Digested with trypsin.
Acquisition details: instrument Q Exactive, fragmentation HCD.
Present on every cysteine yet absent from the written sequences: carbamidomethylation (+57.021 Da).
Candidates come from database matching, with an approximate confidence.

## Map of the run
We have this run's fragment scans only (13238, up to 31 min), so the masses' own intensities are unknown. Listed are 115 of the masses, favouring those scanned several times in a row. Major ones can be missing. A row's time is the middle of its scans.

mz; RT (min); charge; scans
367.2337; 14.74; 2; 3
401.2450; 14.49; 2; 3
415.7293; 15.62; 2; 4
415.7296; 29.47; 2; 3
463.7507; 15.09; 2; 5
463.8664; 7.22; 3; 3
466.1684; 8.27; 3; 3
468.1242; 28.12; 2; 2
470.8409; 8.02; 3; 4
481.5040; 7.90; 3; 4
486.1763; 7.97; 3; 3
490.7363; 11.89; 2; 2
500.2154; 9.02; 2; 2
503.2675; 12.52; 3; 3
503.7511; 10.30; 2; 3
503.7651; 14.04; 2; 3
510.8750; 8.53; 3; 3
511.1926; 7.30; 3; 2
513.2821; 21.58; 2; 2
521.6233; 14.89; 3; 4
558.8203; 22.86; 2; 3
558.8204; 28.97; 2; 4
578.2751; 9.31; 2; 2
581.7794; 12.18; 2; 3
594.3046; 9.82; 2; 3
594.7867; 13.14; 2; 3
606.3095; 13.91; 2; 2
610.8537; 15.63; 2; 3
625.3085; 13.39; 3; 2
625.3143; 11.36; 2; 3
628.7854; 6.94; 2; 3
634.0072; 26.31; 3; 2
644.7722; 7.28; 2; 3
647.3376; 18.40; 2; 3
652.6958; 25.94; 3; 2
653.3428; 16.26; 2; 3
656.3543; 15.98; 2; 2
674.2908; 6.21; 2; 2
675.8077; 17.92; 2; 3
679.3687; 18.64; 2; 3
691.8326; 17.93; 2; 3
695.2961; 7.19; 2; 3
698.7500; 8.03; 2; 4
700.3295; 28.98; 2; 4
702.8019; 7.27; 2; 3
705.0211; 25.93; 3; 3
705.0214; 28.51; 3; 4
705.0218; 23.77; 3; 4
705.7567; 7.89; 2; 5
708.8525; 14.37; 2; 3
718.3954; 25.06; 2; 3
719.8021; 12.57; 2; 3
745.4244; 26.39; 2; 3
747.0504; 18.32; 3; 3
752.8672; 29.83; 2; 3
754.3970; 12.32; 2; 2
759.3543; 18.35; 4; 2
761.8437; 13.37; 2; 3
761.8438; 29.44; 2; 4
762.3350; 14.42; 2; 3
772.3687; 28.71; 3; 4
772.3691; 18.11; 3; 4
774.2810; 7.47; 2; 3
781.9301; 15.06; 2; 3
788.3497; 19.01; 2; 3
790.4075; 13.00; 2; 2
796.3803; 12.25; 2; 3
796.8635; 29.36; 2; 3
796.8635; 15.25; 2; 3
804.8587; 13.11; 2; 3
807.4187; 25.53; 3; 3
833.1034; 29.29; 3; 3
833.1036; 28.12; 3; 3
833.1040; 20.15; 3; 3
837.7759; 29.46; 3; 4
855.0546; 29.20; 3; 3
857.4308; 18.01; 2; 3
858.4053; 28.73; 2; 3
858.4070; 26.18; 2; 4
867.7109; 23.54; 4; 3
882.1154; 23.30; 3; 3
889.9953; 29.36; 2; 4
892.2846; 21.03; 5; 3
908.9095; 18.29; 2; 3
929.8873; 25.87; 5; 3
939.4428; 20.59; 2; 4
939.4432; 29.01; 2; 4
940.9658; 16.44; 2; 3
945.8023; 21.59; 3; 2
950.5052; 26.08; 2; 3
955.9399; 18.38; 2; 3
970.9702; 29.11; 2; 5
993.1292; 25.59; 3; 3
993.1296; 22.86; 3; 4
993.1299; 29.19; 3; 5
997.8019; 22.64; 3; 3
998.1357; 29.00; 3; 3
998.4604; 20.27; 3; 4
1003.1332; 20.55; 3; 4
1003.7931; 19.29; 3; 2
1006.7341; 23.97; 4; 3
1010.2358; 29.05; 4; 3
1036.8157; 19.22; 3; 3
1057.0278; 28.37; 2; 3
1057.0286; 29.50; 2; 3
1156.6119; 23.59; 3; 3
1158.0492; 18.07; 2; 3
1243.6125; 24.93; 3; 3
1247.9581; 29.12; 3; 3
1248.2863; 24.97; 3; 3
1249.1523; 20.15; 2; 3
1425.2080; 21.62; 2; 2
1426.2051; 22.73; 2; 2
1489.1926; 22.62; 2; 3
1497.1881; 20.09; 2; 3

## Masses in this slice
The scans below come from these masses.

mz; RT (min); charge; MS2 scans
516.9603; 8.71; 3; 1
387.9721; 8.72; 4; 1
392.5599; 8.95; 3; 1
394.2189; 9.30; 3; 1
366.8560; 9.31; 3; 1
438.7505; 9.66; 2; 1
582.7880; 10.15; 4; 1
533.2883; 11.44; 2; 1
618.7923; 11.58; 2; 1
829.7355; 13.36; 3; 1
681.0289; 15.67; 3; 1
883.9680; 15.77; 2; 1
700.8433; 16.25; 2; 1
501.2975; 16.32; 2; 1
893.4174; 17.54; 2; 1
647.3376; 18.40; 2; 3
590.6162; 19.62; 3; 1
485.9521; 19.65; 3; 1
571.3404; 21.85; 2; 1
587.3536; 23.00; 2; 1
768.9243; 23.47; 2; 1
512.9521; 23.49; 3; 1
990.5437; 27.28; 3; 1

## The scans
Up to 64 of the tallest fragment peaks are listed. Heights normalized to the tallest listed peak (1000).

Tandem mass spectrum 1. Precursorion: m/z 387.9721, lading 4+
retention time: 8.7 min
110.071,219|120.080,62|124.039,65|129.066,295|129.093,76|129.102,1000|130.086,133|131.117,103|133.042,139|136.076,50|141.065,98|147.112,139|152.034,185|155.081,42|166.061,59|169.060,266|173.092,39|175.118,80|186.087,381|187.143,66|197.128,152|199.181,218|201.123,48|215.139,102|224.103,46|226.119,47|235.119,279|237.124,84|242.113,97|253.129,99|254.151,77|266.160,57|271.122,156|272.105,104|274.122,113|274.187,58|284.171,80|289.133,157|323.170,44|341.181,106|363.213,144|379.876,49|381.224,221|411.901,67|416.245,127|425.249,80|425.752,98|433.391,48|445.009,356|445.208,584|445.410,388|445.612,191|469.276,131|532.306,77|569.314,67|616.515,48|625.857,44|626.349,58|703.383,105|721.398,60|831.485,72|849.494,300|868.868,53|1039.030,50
Candidate: GQILCKPGSVKPHK
Est. probability: 0.99
Could also be: none close
Peaks accounted for: 147.112 is y1, 284.171 is y2, 381.224 is y3, 849.494 is y8, 425.249 is y8^2+, 569.314 is y10^2+, 379.876 is y10^3+, 625.857 is y11^2+, 186.087 is b2, 129.102 is y1-H2O, 130.086 is y1-NH3, 266.160 is y2-H2O, 363.213 is y3-H2O, 831.485 is y8-H2O, 416.245 is y8-H2O^2+, 169.060 is b2-NH3, 224.103 is int PGS-H2O, 242.113 is int PGS, 341.181 is int PGSV, 469.276 is int PGSVK, 110.071 is immonium H, 133.042 is immonium C(cam)

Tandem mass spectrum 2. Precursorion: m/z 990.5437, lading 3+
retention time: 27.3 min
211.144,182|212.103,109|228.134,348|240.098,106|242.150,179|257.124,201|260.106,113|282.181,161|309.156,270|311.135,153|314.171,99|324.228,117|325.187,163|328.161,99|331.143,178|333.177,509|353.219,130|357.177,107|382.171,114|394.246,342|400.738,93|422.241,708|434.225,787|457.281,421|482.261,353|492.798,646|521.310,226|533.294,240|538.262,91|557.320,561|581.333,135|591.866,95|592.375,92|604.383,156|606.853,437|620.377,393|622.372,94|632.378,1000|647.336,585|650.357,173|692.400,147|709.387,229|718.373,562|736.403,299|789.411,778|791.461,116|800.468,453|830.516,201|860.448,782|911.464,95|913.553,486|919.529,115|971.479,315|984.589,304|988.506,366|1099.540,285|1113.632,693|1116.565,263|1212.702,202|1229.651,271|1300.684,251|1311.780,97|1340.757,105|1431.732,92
Candidate: VVPPNIPIPALAEVQMALQQAAANVTGEK
Est. probability: 0.99
Could also be: none close
Peaks accounted for: 333.177 is y3, 434.225 is y4, 533.294 is y5, 647.336 is y6, 718.373 is y7, 789.411 is y8, 860.448 is y9, 988.506 is y10, 1116.565 is y11, 1229.651 is y12, 1300.684 is y13, 1431.732 is y14, 620.377 is b6, 830.516 is b8, 971.479 is y10-NH3, 1099.540 is y11-NH3, 257.124 is int AAN, 282.181 is int IPA, 309.156 is int PPN, 314.171 is int LAE, 324.228 is int IPI, 325.187 is int PNI, 328.161 is int QQA, 331.143 is int QMA, 353.219 is int PALA, 357.177 is int EVQ, 422.241 is int PPNI, 482.261 is int PALAE, 581.333 is int PALAEV, 632.378 is int PPNIPI

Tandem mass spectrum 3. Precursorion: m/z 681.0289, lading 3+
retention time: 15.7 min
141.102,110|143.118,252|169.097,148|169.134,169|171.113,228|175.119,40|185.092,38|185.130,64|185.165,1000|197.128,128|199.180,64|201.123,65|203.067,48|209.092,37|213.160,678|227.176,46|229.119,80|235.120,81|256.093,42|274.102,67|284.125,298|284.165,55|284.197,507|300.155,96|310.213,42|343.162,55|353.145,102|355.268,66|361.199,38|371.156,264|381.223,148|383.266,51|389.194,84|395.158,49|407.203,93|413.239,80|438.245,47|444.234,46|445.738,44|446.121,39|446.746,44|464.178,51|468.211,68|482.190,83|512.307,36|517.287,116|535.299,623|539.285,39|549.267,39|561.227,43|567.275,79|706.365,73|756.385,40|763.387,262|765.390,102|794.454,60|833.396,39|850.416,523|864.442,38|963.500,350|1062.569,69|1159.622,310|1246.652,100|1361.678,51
Candidate: VIAVEPADSPVLSGGNPGPHK
Est. probability: 0.99
Could also be: none close
Peaks accounted for: 381.223 is y3, 438.245 is y4, 535.299 is y5, 706.365 is y7, 763.387 is y8, 850.416 is y9, 963.500 is y10, 1062.569 is y11, 1159.622 is y12, 1246.652 is y13, 1361.678 is y14, 765.390 is y16^2+, 213.160 is b2, 284.197 is b3, 383.266 is b4, 512.307 is b5, 833.396 is y9-NH3, 756.385 is y16-H2O^2+, 864.442 is b9-H2O, 185.165 is a2, 355.268 is a4, 141.102 is int PA-CO, 143.118 is int AV-CO, 169.097 is int PA, 169.134 is int PV-CO, 171.113 is int AV, 185.092 is int SP, 185.130 is int IA, 197.128 is int PV, 201.123 is int LS, 203.067 is int DS, 229.119 is int VE, 235.120 is int PH, 256.093 is int ADS-H2O, 274.102 is int ADS, 284.125 is int PAD, 300.155 is int AVE, 310.213 is int PVL, 371.156 is int PADS, 389.194 is int PGPH, 413.239 is int IAVE, 468.211 is int PADSP, 567.275 is int PADSPV

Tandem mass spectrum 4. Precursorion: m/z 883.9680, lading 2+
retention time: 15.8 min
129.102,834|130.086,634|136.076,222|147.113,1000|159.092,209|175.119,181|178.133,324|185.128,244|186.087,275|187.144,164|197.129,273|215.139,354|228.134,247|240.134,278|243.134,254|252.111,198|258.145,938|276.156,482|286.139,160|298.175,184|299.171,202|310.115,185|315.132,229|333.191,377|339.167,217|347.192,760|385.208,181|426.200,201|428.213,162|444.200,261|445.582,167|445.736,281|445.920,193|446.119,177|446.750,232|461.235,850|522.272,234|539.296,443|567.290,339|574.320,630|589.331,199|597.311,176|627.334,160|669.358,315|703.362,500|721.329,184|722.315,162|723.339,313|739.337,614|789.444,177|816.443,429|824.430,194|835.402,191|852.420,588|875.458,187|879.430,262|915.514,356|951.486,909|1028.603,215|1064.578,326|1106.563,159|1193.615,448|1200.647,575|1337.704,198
Candidate: LTTNHGDIVIELNAEK
Est. probability: 0.99
Could also be: none close
Peaks accounted for: 147.113 is y1, 276.156 is y2, 347.192 is y3, 461.235 is y4, 574.320 is y5, 703.362 is y6, 816.443 is y7, 915.514 is y8, 1028.603 is y9, 1200.647 is y11, 1337.704 is y12, 669.358 is y12^2+, 215.139 is b2, 567.290 is b5, 739.337 is b7, 852.420 is b8, 951.486 is b9, 1064.578 is b10, 1193.615 is b11, 597.311 is b11^2+, 129.102 is y1-H2O, 130.086 is y1-NH3, 258.145 is y2-H2O, 197.129 is b2-H2O, 298.175 is b3-H2O, 721.329 is b7-H2O, 722.315 is b7-NH3, 835.402 is b8-NH3, 187.144 is a2, 539.296 is a5, 824.430 is a8, 875.458 is prec-NH3^2+, 186.087 is int NA, 228.134 is int LN, 243.134 is int IE, 252.111 is int NH, 286.139 is int GDI, 299.171 is int LNA, 310.115 is int HGD, 315.132 is int NAE, 385.208 is int GDIV, 428.213 is int ELNA

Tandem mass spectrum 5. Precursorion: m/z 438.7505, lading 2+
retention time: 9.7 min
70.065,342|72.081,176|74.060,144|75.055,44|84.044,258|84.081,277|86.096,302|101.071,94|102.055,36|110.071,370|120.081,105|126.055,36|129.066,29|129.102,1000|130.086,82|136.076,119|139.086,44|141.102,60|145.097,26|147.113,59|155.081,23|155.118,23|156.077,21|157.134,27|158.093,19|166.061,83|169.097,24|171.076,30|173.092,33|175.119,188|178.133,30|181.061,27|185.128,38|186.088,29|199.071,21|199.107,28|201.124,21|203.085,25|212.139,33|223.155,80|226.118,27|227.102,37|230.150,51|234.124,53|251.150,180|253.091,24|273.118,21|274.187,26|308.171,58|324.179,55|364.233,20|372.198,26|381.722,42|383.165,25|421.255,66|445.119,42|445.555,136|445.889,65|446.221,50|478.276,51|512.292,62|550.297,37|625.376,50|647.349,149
Candidate: TKPEFVR
Est. probability: 0.99
Could also be: none close
Peaks accounted for: 175.119 is y1, 274.187 is y2, 421.255 is y3, 550.297 is y4, 647.349 is y5, 324.179 is y5^2+, 230.150 is b2, 158.093 is y1-NH3, 212.139 is b2-H2O, 74.060 is a1, 70.065 is immonium P, 72.081 is immonium V, 84.044 is immonium E-H2O, 84.081 is immonium K-NH3, 102.055 is immonium E, 120.081 is immonium F

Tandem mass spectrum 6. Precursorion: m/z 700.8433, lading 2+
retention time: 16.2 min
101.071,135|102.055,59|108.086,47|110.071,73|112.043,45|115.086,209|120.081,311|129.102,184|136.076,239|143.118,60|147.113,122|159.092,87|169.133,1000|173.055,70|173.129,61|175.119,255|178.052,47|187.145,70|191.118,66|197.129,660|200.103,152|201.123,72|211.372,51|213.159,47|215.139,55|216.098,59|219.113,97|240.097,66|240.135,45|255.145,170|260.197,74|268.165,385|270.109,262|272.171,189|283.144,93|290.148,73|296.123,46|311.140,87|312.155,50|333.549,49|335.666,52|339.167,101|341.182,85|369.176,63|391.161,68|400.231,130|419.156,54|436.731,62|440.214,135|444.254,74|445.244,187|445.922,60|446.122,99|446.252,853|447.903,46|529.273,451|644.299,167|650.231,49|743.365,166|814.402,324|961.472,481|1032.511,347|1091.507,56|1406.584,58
Candidate: GDPVAFAVDEQPR
Est. probability: 0.99
Could also be: none close
Peaks accounted for: 175.119 is y1, 272.171 is y2, 400.231 is y3, 529.273 is y4, 644.299 is y5, 743.365 is y6, 814.402 is y7, 961.472 is y8, 1032.511 is y9, 173.055 is b2, 270.109 is b3, 369.176 is b4, 440.214 is b5, 255.145 is y2-NH3, 341.182 is a4, 268.165 is int PVA, 290.148 is int AFA, 312.155 is int DPV, 101.071 is immonium Q, 102.055 is immonium E, 120.081 is immonium F

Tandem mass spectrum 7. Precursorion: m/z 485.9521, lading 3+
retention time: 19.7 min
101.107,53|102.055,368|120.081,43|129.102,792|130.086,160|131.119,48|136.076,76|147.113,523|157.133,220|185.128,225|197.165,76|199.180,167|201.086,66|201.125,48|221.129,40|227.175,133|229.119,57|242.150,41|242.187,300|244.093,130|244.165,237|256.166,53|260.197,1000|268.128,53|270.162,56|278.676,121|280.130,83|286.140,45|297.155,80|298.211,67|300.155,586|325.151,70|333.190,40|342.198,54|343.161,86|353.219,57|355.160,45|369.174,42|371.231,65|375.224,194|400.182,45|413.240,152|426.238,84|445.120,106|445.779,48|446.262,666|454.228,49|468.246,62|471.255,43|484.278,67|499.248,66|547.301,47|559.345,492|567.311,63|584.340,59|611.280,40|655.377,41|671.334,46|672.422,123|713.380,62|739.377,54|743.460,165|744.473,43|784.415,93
Candidate: LKENVEALIADLK
Est. probability: 0.99
Could also be: none close
Peaks accounted for: 147.113 is y1, 260.197 is y2, 375.224 is y3, 446.262 is y4, 559.345 is y5, 672.422 is y6, 743.460 is y7, 242.187 is b2, 371.231 is b3, 584.340 is b5, 713.380 is b6, 784.415 is b7, 655.377 is b12^2+, 129.102 is y1-H2O, 130.086 is y1-NH3, 353.219 is b3-H2O, 468.246 is b4-NH3, 567.311 is b5-NH3, 157.133 is int AL-CO, 185.128 is int AL, 199.180 is int LI-CO, 201.086 is int EA, 201.125 is int VE-CO, 227.175 is int LI, 229.119 is int VE, 244.093 is int EN, 298.211 is int ALI, 300.155 is int VEA, 325.151 is int ENV-H2O, 343.161 is int ENV, 413.240 is int VEAL, 471.255 is int KENV, 101.107 is immonium K, 102.055 is immonium E

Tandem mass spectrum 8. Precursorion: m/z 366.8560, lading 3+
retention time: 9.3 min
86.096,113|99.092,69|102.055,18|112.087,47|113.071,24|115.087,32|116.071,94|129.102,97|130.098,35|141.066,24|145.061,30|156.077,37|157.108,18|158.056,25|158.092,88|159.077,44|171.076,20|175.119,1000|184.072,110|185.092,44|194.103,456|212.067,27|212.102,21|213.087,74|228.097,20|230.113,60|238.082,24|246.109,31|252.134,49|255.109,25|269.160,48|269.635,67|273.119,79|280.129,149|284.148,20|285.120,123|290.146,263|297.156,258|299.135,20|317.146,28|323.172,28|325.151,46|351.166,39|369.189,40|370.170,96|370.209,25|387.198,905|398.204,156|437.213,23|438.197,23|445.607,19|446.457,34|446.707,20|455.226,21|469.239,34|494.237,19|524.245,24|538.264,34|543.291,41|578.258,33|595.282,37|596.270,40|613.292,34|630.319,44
Candidate: ERTEPVPDR
Est. probability: 0.55
Could also be: something else, probability 0.45
Peaks accounted for: 175.119 is y1, 290.146 is y2, 387.198 is b3, 194.103 is b3^2+, 613.292 is b5, 157.108 is y1-H2O, 158.092 is y1-NH3, 273.119 is y2-NH3, 469.239 is y4-NH3, 398.204 is y7-H2O^2+, 369.189 is b3-H2O, 370.170 is b3-NH3, 595.282 is b5-H2O, 596.270 is b5-NH3, 102.055 is a1, 185.092 is int PD-CO, 213.087 is int PD, 112.087 is immonium R-NH3

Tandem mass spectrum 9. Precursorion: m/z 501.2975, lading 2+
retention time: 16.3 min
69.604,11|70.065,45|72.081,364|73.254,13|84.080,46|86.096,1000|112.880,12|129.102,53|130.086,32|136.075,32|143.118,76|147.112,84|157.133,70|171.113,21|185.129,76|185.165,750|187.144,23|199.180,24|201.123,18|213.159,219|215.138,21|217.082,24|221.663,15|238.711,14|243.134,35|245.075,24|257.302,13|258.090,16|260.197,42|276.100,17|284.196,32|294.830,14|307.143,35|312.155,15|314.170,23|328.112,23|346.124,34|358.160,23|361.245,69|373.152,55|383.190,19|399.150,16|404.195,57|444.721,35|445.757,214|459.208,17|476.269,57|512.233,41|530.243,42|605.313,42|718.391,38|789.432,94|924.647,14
Candidate: LVALEDTIK
Est. probability: 0.99
Could also be: none close
Peaks accounted for: 147.112 is y1, 260.197 is y2, 361.245 is y3, 476.269 is y4, 605.313 is y5, 718.391 is y6, 789.432 is y7, 213.159 is b2, 284.196 is b3, 129.102 is y1-H2O, 130.086 is y1-NH3, 185.165 is a2, 143.118 is int VA-CO, 157.133 is int AL-CO, 171.113 is int VA, 185.129 is int AL, 187.144 is int TI-CO, 215.138 is int TI, 217.082 is int DT, 243.134 is int LE, 245.075 is int ED, 314.170 is int ALE, 328.112 is int EDT-H2O, 346.124 is int EDT, 358.160 is int LED, 459.208 is int LEDT, 72.081 is immonium V, 84.080 is immonium K-NH3, 86.096 is immonium L/I

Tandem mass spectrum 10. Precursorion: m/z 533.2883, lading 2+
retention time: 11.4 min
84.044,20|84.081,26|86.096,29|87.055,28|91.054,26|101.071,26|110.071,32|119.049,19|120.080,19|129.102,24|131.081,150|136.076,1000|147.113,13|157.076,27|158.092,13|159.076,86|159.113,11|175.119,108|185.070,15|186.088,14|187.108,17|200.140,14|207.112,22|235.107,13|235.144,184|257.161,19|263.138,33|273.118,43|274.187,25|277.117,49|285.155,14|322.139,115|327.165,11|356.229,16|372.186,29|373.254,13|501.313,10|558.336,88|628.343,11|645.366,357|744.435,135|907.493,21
Candidate: SAYVSGQVVR
Est. probability: 0.99
Could also be: none close
Peaks accounted for: 175.119 is y1, 274.187 is y2, 373.254 is y3, 501.313 is y4, 558.336 is y5, 645.366 is y6, 744.435 is y7, 907.493 is y8, 159.076 is b2, 322.139 is b3, 158.092 is y1-NH3, 257.161 is y2-NH3, 356.229 is y3-NH3, 628.343 is y6-NH3, 131.081 is a2, 159.113 is int VS-CO, 186.088 is int GQ, 187.108 is int VS, 207.112 is int AY-CO, 235.107 is int AY, 235.144 is int YV-CO, 263.138 is int YV, 273.118 is int SGQ, 285.155 is int GQV, 372.186 is int VSGQ, 84.044 is immonium Q-NH3, 101.071 is immonium Q, 136.076 is immonium Y

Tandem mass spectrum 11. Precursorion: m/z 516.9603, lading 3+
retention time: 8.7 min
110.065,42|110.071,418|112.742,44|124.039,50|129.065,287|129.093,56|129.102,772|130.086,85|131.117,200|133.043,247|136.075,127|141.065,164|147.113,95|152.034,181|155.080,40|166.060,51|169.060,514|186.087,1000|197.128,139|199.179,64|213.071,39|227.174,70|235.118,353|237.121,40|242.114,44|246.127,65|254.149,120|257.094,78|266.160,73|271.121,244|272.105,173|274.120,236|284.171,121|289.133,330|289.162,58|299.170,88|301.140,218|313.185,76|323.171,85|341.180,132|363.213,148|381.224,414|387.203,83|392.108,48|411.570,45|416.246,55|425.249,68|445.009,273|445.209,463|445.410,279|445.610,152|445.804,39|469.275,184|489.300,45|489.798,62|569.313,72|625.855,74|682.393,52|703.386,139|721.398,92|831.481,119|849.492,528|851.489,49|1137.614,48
Same neutral mass as scan 1, in a different charge state and at about the same time. Recurring here: that scan's b2, y1, y2, y3, y8, y8^2+, y10^2+ and y11^2+.
Candidate: GQILCKPGSVKPHK
Est. probability: 0.99
Could also be: none close
Peaks accounted for: 147.113 is y1, 284.171 is y2, 381.224 is y3, 849.492 is y8, 425.249 is y8^2+, 489.300 is y9^2+, 1137.614 is y10, 569.313 is y10^2+, 625.855 is y11^2+, 682.393 is y12^2+, 186.087 is b2, 299.170 is b3, 129.102 is y1-H2O, 130.086 is y1-NH3, 266.160 is y2-H2O, 363.213 is y3-H2O, 831.481 is y8-H2O, 416.246 is y8-H2O^2+, 169.060 is b2-NH3, 242.114 is int PGS, 341.180 is int PGSV, 387.203 is int ILC, 469.275 is int PGSVK, 110.071 is immonium H, 133.043 is immonium C(cam)

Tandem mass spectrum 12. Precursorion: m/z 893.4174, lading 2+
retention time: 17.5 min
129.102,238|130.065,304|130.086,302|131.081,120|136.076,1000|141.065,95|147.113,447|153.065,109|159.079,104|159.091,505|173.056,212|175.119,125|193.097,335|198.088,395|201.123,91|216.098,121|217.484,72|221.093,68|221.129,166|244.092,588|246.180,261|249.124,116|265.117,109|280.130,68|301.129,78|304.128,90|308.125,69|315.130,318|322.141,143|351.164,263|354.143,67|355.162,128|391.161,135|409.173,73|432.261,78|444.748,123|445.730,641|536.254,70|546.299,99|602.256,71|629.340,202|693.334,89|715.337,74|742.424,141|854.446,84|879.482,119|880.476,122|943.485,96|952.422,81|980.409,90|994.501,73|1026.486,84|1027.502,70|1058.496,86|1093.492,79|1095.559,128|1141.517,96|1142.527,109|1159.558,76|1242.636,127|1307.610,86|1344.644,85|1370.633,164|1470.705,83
Candidate: ASGYTFTDHIM(ox)NWVK
Est. probability: 0.99
Could also be: none close
Peaks accounted for: 147.113 is y1, 246.180 is y2, 432.261 is y3, 546.299 is y4, 693.334 is y5, 943.485 is y7, 1058.496 is y8, 1159.558 is y9, 159.079 is b2, 216.098 is b3, 980.409 is b9, 1093.492 is b10, 129.102 is y1-H2O, 130.086 is y1-NH3, 629.340 is y5-CH4SO, 742.424 is y6-CH4SO, 879.482 is y7-CH4SO, 1095.559 is y9-CH4SO, 1142.527 is y9-NH3, 141.065 is b2-H2O, 198.088 is b3-H2O, 131.081 is a2, 304.128 is int GYT-H2O, 308.125 is int SGY, 322.141 is int GYT, 354.143 is int TDH, 409.173 is int SGYT, 136.076 is immonium Y, 159.091 is immonium W

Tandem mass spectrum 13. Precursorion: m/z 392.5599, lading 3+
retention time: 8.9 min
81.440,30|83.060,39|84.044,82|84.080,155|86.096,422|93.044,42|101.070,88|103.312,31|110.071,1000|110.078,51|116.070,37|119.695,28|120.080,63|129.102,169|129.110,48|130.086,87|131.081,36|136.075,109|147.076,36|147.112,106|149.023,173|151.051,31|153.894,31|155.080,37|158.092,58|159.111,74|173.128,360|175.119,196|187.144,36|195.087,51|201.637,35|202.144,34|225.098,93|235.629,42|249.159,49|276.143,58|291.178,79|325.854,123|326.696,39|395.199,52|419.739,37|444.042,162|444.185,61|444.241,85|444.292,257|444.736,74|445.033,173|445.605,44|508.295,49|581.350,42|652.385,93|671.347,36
Candidate: TVHSVAHGVIR
Est. probability: 0.99
Could also be: none close
Peaks accounted for: 175.119 is y1, 444.292 is y4, 581.350 is y5, 291.178 is y5^2+, 652.385 is y6, 326.696 is y6^2+, 325.854 is y9^3+, 395.199 is b8^2+, 444.736 is b9^2+, 158.092 is y1-NH3, 173.128 is a2, 195.087 is int HG, 225.098 is int HS, 86.096 is immonium L/I, 110.071 is immonium H

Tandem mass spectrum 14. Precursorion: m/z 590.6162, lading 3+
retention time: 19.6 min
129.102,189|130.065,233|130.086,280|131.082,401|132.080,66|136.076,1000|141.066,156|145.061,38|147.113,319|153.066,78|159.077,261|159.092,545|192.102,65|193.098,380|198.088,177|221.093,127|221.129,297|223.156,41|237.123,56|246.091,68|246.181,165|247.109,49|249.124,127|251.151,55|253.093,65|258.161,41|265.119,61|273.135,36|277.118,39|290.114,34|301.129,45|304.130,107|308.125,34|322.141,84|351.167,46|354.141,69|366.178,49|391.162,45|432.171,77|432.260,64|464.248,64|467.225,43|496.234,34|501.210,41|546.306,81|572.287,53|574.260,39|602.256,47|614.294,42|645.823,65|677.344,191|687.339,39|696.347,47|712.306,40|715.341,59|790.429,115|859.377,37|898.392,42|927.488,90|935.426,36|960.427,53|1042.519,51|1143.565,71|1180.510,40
Compared with scan 12, this peptide measures about 15.99 Da lighter. The peaks in common include that scan's b2, y1, y2, y3 and y4. Moved by the same mass: scan 12's y5 to 677.344, y7 to 927.488, y8 to 1042.519, y9 to 1143.565.
Candidate: ASGYTFTDHIMNWVK
Est. probability: 0.99
Could also be: none close
Peaks accounted for: 147.113 is y1, 246.181 is y2, 432.260 is y3, 546.306 is y4, 677.344 is y5, 790.429 is y6, 927.488 is y7, 464.248 is y7^2+, 1042.519 is y8, 1143.565 is y9, 572.287 is y9^2+, 645.823 is y10^2+, 696.347 is y11^2+, 159.077 is b2, 129.102 is y1-H2O, 130.086 is y1-NH3, 687.339 is y11-H2O^2+, 141.066 is b2-H2O, 198.088 is b3-H2O, 131.082 is a2, 145.061 is int SG, 193.098 is int GY-CO, 221.093 is int GY, 221.129 is int TF-CO, 223.156 is int HI-CO, 237.123 is int YT-CO, 246.091 is int MN, 247.109 is int YT-H2O, 249.124 is int TF, 251.151 is int HI, 253.093 is int DH, 265.119 is int YT, 273.135 is int NW-CO, 290.114 is int SGY-H2O, 301.129 is int NW, 304.130 is int GYT-H2O, 308.125 is int SGY, 322.141 is int GYT, 354.141 is int TDH, 366.178 is int DHI, 432.171 is int MNW, 467.225 is int TDHI, 496.234 is int HIMN, 501.210 is int FTDH, 136.076 is immonium Y, 159.092 is immonium W

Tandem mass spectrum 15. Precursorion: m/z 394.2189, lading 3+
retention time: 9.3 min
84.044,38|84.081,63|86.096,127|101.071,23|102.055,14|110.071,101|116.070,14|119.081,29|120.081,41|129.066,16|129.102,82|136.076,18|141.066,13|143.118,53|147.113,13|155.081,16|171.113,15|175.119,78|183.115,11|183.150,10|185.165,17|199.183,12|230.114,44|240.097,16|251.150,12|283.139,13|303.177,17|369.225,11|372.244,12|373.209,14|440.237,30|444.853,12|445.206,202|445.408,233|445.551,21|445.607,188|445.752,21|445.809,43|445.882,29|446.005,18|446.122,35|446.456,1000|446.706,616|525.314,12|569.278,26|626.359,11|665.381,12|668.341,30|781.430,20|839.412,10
Candidate: VATQIVEHQR
Est. probability: 0.90
Could also be: none close
Peaks accounted for: 175.119 is y1, 303.177 is y2, 440.237 is y3, 569.278 is y4, 668.341 is y5, 781.430 is y6, 171.113 is b2, 143.118 is a2, 84.044 is immonium E-H2O, 86.096 is immonium L/I, 101.071 is immonium Q, 102.055 is immonium E, 110.071 is immonium H

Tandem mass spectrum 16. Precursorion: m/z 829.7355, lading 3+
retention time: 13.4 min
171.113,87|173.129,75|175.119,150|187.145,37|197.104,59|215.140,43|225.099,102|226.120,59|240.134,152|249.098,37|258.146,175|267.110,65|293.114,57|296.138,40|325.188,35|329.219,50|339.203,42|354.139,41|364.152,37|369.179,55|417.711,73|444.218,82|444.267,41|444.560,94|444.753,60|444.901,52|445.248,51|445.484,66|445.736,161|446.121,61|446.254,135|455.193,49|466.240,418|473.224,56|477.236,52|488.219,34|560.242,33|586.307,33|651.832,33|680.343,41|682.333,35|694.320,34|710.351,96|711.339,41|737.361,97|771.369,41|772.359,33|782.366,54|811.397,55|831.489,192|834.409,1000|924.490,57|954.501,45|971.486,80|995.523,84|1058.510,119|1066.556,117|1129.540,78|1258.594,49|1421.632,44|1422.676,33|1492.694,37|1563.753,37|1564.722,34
Candidate: VASVSHETIAAYEASHPGVDGYAR
Est. probability: 0.99
Could also be: none close
Peaks accounted for: 175.119 is y1, 466.240 is y4, 680.343 is y6, 737.361 is y7, 369.179 is y7^2+, 834.409 is y8, 417.711 is y8^2+, 971.486 is y9, 1058.510 is y10, 1129.540 is y11, 1258.594 is y12, 1421.632 is y13, 711.339 is y13^2+, 1492.694 is y14, 782.366 is y15^2+, 171.113 is b2, 258.146 is b3, 710.351 is b7, 811.397 is b8, 924.490 is b9, 995.523 is b10, 1066.556 is b11, 477.236 is y9-H2O^2+, 240.134 is b3-H2O, 339.203 is b4-H2O, 187.145 is int TI-CO, 197.104 is int SH-CO, 215.140 is int TI, 225.099 is int SH, 249.098 is int HE-H2O, 267.110 is int HE, 293.114 is int YE, 296.138 is int ASH, 364.152 is int AYE, 455.193 is int SHET

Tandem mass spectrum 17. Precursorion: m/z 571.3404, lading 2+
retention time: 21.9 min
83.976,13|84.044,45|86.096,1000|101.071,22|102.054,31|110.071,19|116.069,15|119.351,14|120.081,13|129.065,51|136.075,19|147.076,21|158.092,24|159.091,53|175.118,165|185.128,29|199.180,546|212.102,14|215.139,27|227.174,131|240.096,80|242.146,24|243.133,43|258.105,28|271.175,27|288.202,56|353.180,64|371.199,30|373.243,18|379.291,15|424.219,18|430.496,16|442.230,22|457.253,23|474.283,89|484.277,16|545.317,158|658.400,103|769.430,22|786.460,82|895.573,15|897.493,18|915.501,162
Candidate: LIEQLAWLR
Est. probability: 0.99
Could also be: none close
Peaks accounted for: 175.118 is y1, 288.202 is y2, 474.283 is y3, 545.317 is y4, 658.400 is y5, 786.460 is y6, 915.501 is y7, 227.174 is b2, 484.277 is b4, 158.092 is y1-NH3, 271.175 is y2-NH3, 457.253 is y3-NH3, 769.430 is y6-NH3, 897.493 is y7-H2O, 199.180 is a2, 185.128 is int LA, 215.139 is int IE-CO, 240.096 is int EQ-H2O, 243.133 is int IE, 258.105 is int EQ, 442.230 is int EQLA, 84.044 is immonium E-H2O, 86.096 is immonium L/I, 101.071 is immonium Q, 102.054 is immonium E, 159.091 is immonium W

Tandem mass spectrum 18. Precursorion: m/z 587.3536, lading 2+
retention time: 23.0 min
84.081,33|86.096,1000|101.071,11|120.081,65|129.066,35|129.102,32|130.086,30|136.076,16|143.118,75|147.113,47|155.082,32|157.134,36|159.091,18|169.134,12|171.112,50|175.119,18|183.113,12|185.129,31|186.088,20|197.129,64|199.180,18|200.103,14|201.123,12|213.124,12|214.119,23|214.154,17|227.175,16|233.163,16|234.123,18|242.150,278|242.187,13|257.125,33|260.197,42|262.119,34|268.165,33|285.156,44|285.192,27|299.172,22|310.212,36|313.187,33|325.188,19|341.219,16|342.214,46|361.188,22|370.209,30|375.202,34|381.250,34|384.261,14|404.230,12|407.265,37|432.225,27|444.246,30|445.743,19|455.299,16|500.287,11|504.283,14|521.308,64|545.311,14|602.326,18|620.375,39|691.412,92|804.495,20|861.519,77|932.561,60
Candidate: AGIAGLAVNFLK
Est. probability: 0.99
Could also be: none close
Peaks accounted for: 147.113 is y1, 260.197 is y2, 407.265 is y3, 521.308 is y4, 620.375 is y5, 691.412 is y6, 804.495 is y7, 861.519 is y8, 932.561 is y9, 129.066 is b2, 242.150 is b3, 313.187 is b4, 370.209 is b5, 129.102 is y1-H2O, 130.086 is y1-NH3, 242.187 is y2-H2O, 504.283 is y4-NH3, 101.071 is a2, 214.154 is a3, 285.192 is a4, 342.214 is a5, 143.118 is int GI-CO, 157.134 is int IA-CO, 171.112 is int GI, 185.129 is int IA, 214.119 is int VN, 234.123 is int NF-CO, 262.119 is int NF, 285.156 is int AVN, 299.172 is int GIAG, 341.219 is int GLAV, 361.188 is int VNF, 375.202 is int NFL, 432.225 is int AVNF, 84.081 is immonium K-NH3, 86.096 is immonium L/I, 120.081 is immonium F

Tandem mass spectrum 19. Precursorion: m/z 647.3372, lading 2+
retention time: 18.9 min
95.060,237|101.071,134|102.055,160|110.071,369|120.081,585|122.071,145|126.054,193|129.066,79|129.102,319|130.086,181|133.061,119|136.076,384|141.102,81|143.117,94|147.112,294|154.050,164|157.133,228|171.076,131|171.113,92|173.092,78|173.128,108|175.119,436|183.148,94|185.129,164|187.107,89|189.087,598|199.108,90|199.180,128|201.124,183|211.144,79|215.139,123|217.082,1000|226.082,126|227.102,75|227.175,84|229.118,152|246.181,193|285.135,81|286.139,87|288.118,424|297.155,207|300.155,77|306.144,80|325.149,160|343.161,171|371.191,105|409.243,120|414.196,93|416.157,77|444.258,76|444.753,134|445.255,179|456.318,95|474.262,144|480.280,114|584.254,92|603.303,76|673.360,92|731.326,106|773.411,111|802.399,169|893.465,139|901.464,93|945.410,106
Candidate: SEALNDLAAYVK
Est. probability: 0.99
Could also be: none close
Peaks accounted for: 147.112 is y1, 246.181 is y2, 409.243 is y3, 480.280 is y4, 893.465 is y8, 217.082 is b2, 288.118 is b3, 129.102 is y1-H2O, 130.086 is y1-NH3, 189.087 is a2, 300.155 is int DLA, 306.144 is int AAY, 343.161 is int LND, 371.191 is int DLAA, 414.196 is int ALND, 102.055 is immonium E, 136.076 is immonium Y

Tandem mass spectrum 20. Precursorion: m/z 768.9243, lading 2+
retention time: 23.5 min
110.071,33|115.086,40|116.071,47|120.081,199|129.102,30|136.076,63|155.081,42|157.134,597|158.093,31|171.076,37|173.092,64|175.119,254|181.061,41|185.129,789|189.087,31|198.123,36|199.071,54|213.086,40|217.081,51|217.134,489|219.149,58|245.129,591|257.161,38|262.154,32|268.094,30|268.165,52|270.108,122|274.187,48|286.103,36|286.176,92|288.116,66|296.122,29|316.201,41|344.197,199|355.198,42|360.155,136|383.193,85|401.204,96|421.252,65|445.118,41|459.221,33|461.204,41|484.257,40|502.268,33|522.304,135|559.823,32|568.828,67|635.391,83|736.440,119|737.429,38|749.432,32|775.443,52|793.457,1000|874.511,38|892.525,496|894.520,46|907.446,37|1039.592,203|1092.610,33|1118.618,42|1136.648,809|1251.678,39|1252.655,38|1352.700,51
Candidate: IATDPFVGTLTFVR
Est. probability: 0.99
Could also be: none close
Peaks accounted for: 175.119 is y1, 274.187 is y2, 421.252 is y3, 522.304 is y4, 635.391 is y5, 736.440 is y6, 793.457 is y7, 892.525 is y8, 1039.592 is y9, 1136.648 is y10, 568.828 is y10^2+, 1251.678 is y11, 185.129 is b2, 286.176 is b3, 401.204 is b4, 158.093 is y1-NH3, 257.161 is y2-NH3, 775.443 is y7-H2O, 874.511 is y8-H2O, 559.823 is y10-H2O^2+, 268.165 is b3-H2O, 383.193 is b4-H2O, 157.134 is a2, 155.081 is int AT-H2O, 173.092 is int AT, 189.087 is int TD-CO, 199.071 is int TD-H2O, 213.086 is int DP, 217.081 is int TD, 217.134 is int PF-CO, 245.129 is int PF, 344.197 is int PFV, 360.155 is int DPF, 459.221 is int DPFV, 461.204 is int TDPF, 502.268 is int PFVGT, 120.081 is immonium F

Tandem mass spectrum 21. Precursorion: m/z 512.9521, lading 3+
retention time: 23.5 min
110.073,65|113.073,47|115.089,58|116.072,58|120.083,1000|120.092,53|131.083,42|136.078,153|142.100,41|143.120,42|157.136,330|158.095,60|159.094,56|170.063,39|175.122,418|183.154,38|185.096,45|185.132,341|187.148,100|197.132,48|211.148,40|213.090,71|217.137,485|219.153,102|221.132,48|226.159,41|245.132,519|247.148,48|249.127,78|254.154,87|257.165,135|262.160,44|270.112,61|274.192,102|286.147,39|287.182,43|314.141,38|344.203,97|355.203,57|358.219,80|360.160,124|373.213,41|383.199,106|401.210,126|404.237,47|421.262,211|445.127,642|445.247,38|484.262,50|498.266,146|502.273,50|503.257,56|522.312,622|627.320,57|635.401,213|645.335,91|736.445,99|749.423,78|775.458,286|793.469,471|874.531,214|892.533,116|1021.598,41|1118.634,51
The same neutral mass as scan 20, in a different charge state and at about the same time. The peaks in common include that scan's y1, y2, y3, y4, y5, y6, y7 and y8.
Candidate: IATDPFVGTLTFVR
Est. probability: 0.99
Could also be: none close
Peaks accounted for: 175.122 is y1, 274.192 is y2, 421.262 is y3, 522.312 is y4, 635.401 is y5, 736.445 is y6, 793.469 is y7, 892.533 is y8, 185.132 is b2, 401.210 is b4, 498.266 is b5, 645.335 is b6, 158.095 is y1-NH3, 257.165 is y2-NH3, 404.237 is y3-NH3, 775.458 is y7-H2O, 874.531 is y8-H2O, 1021.598 is y9-H2O, 383.199 is b4-H2O, 627.320 is b6-H2O, 157.136 is a2, 373.213 is a4, 185.096 is int DP-CO, 213.090 is int DP, 217.137 is int PF-CO, 219.153 is int FV-CO, 221.132 is int TF-CO, 245.132 is int PF, 247.148 is int FV, 249.127 is int TF, 314.141 is int TDP, 344.203 is int PFV, 360.160 is int DPF, 502.273 is int PFVGT, 120.083 is immonium F

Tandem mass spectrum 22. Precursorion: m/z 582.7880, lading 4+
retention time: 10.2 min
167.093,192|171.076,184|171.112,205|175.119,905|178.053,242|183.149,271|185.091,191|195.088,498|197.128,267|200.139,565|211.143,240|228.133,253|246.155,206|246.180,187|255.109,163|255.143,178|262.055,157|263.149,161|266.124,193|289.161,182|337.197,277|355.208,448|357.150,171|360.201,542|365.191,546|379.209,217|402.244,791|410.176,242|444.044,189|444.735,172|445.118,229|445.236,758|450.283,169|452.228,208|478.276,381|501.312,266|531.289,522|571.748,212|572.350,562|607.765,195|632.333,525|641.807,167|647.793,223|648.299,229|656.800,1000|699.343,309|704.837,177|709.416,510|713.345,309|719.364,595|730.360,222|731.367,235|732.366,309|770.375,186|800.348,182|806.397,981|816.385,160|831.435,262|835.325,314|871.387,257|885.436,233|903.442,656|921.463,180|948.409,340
Candidate: VAGHLACGHHGTNLPSSTELNR
Est. probability: 0.99
Could also be: none close
Peaks accounted for: 175.119 is y1, 289.161 is y2, 402.244 is y3, 531.289 is y4, 632.333 is y5, 719.364 is y6, 806.397 is y7, 452.228 is y8^2+, 171.112 is b2, 228.133 is b3, 365.191 is b4, 478.276 is b5, 656.800 is b13^2+, 713.345 is b14^2+, 885.436 is y8-H2O, 647.793 is b13-H2O^2+, 200.139 is a3, 337.197 is a4, 450.283 is a5, 167.093 is int GH-CO, 183.149 is int LP-CO, 185.091 is int PS, 195.088 is int GH, 211.143 is int LP, 266.124 is int AGH, 379.209 is int AGHL, 410.176 is int HGTN, 648.299 is b13-H2O^2+ isotope

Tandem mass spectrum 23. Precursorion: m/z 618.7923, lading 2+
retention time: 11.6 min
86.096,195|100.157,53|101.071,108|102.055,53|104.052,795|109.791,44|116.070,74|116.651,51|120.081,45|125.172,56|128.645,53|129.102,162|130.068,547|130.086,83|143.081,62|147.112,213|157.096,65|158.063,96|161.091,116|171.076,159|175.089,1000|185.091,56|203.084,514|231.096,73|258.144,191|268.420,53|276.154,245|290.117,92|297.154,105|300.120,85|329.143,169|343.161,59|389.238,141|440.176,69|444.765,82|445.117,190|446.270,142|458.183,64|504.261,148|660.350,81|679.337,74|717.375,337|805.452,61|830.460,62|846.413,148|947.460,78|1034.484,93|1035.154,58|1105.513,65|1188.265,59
Candidate: MASTEGGVDIEK
Est. probability: 0.99
Could also be: none close
Peaks accounted for: 147.112 is y1, 276.154 is y2, 389.238 is y3, 504.261 is y4, 660.350 is y6, 717.375 is y7, 846.413 is y8, 947.460 is y9, 1034.484 is y10, 203.084 is b2, 290.117 is b3, 129.102 is y1-H2O, 130.086 is y1-NH3, 258.144 is y2-H2O, 175.089 is a2, 157.096 is int GV, 231.096 is int TE, 329.143 is int GGVD, 343.161 is int EGGV, 86.096 is immonium L/I, 102.055 is immonium E, 104.052 is immonium M

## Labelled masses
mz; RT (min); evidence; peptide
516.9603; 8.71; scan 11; GQILCKPGSVKPHK
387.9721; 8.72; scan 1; GQILCKPGSVKPHK
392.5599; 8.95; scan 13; TVHSVAHGVIR
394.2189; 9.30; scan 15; VATQIVEHQR
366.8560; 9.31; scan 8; ERTEPVPDR (uncertain)
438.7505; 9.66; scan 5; TKPEFVR
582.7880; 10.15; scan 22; VAGHLACGHHGTNLPSSTELNR
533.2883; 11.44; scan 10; SAYVSGQVVR
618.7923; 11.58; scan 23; MASTEGGVDIEK
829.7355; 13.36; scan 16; VASVSHETIAAYEASHPGVDGYAR
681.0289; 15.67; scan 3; VIAVEPADSPVLSGGNPGPHK
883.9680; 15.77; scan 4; LTTNHGDIVIELNAEK
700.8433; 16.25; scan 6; GDPVAFAVDEQPR
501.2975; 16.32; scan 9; LVALEDTIK
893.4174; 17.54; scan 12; ASGYTFTDHIM(ox)NWVK
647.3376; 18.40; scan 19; SEALNDLAAYVK
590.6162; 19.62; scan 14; ASGYTFTDHIMNWVK
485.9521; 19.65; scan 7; LKENVEALIADLK
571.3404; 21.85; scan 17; LIEQLAWLR
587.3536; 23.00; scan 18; AGIAGLAVNFLK
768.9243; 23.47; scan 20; IATDPFVGTLTFVR
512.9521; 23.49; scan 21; IATDPFVGTLTFVR
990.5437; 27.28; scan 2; VVPPNIPIPALAEVQMALQQAAANVTGEK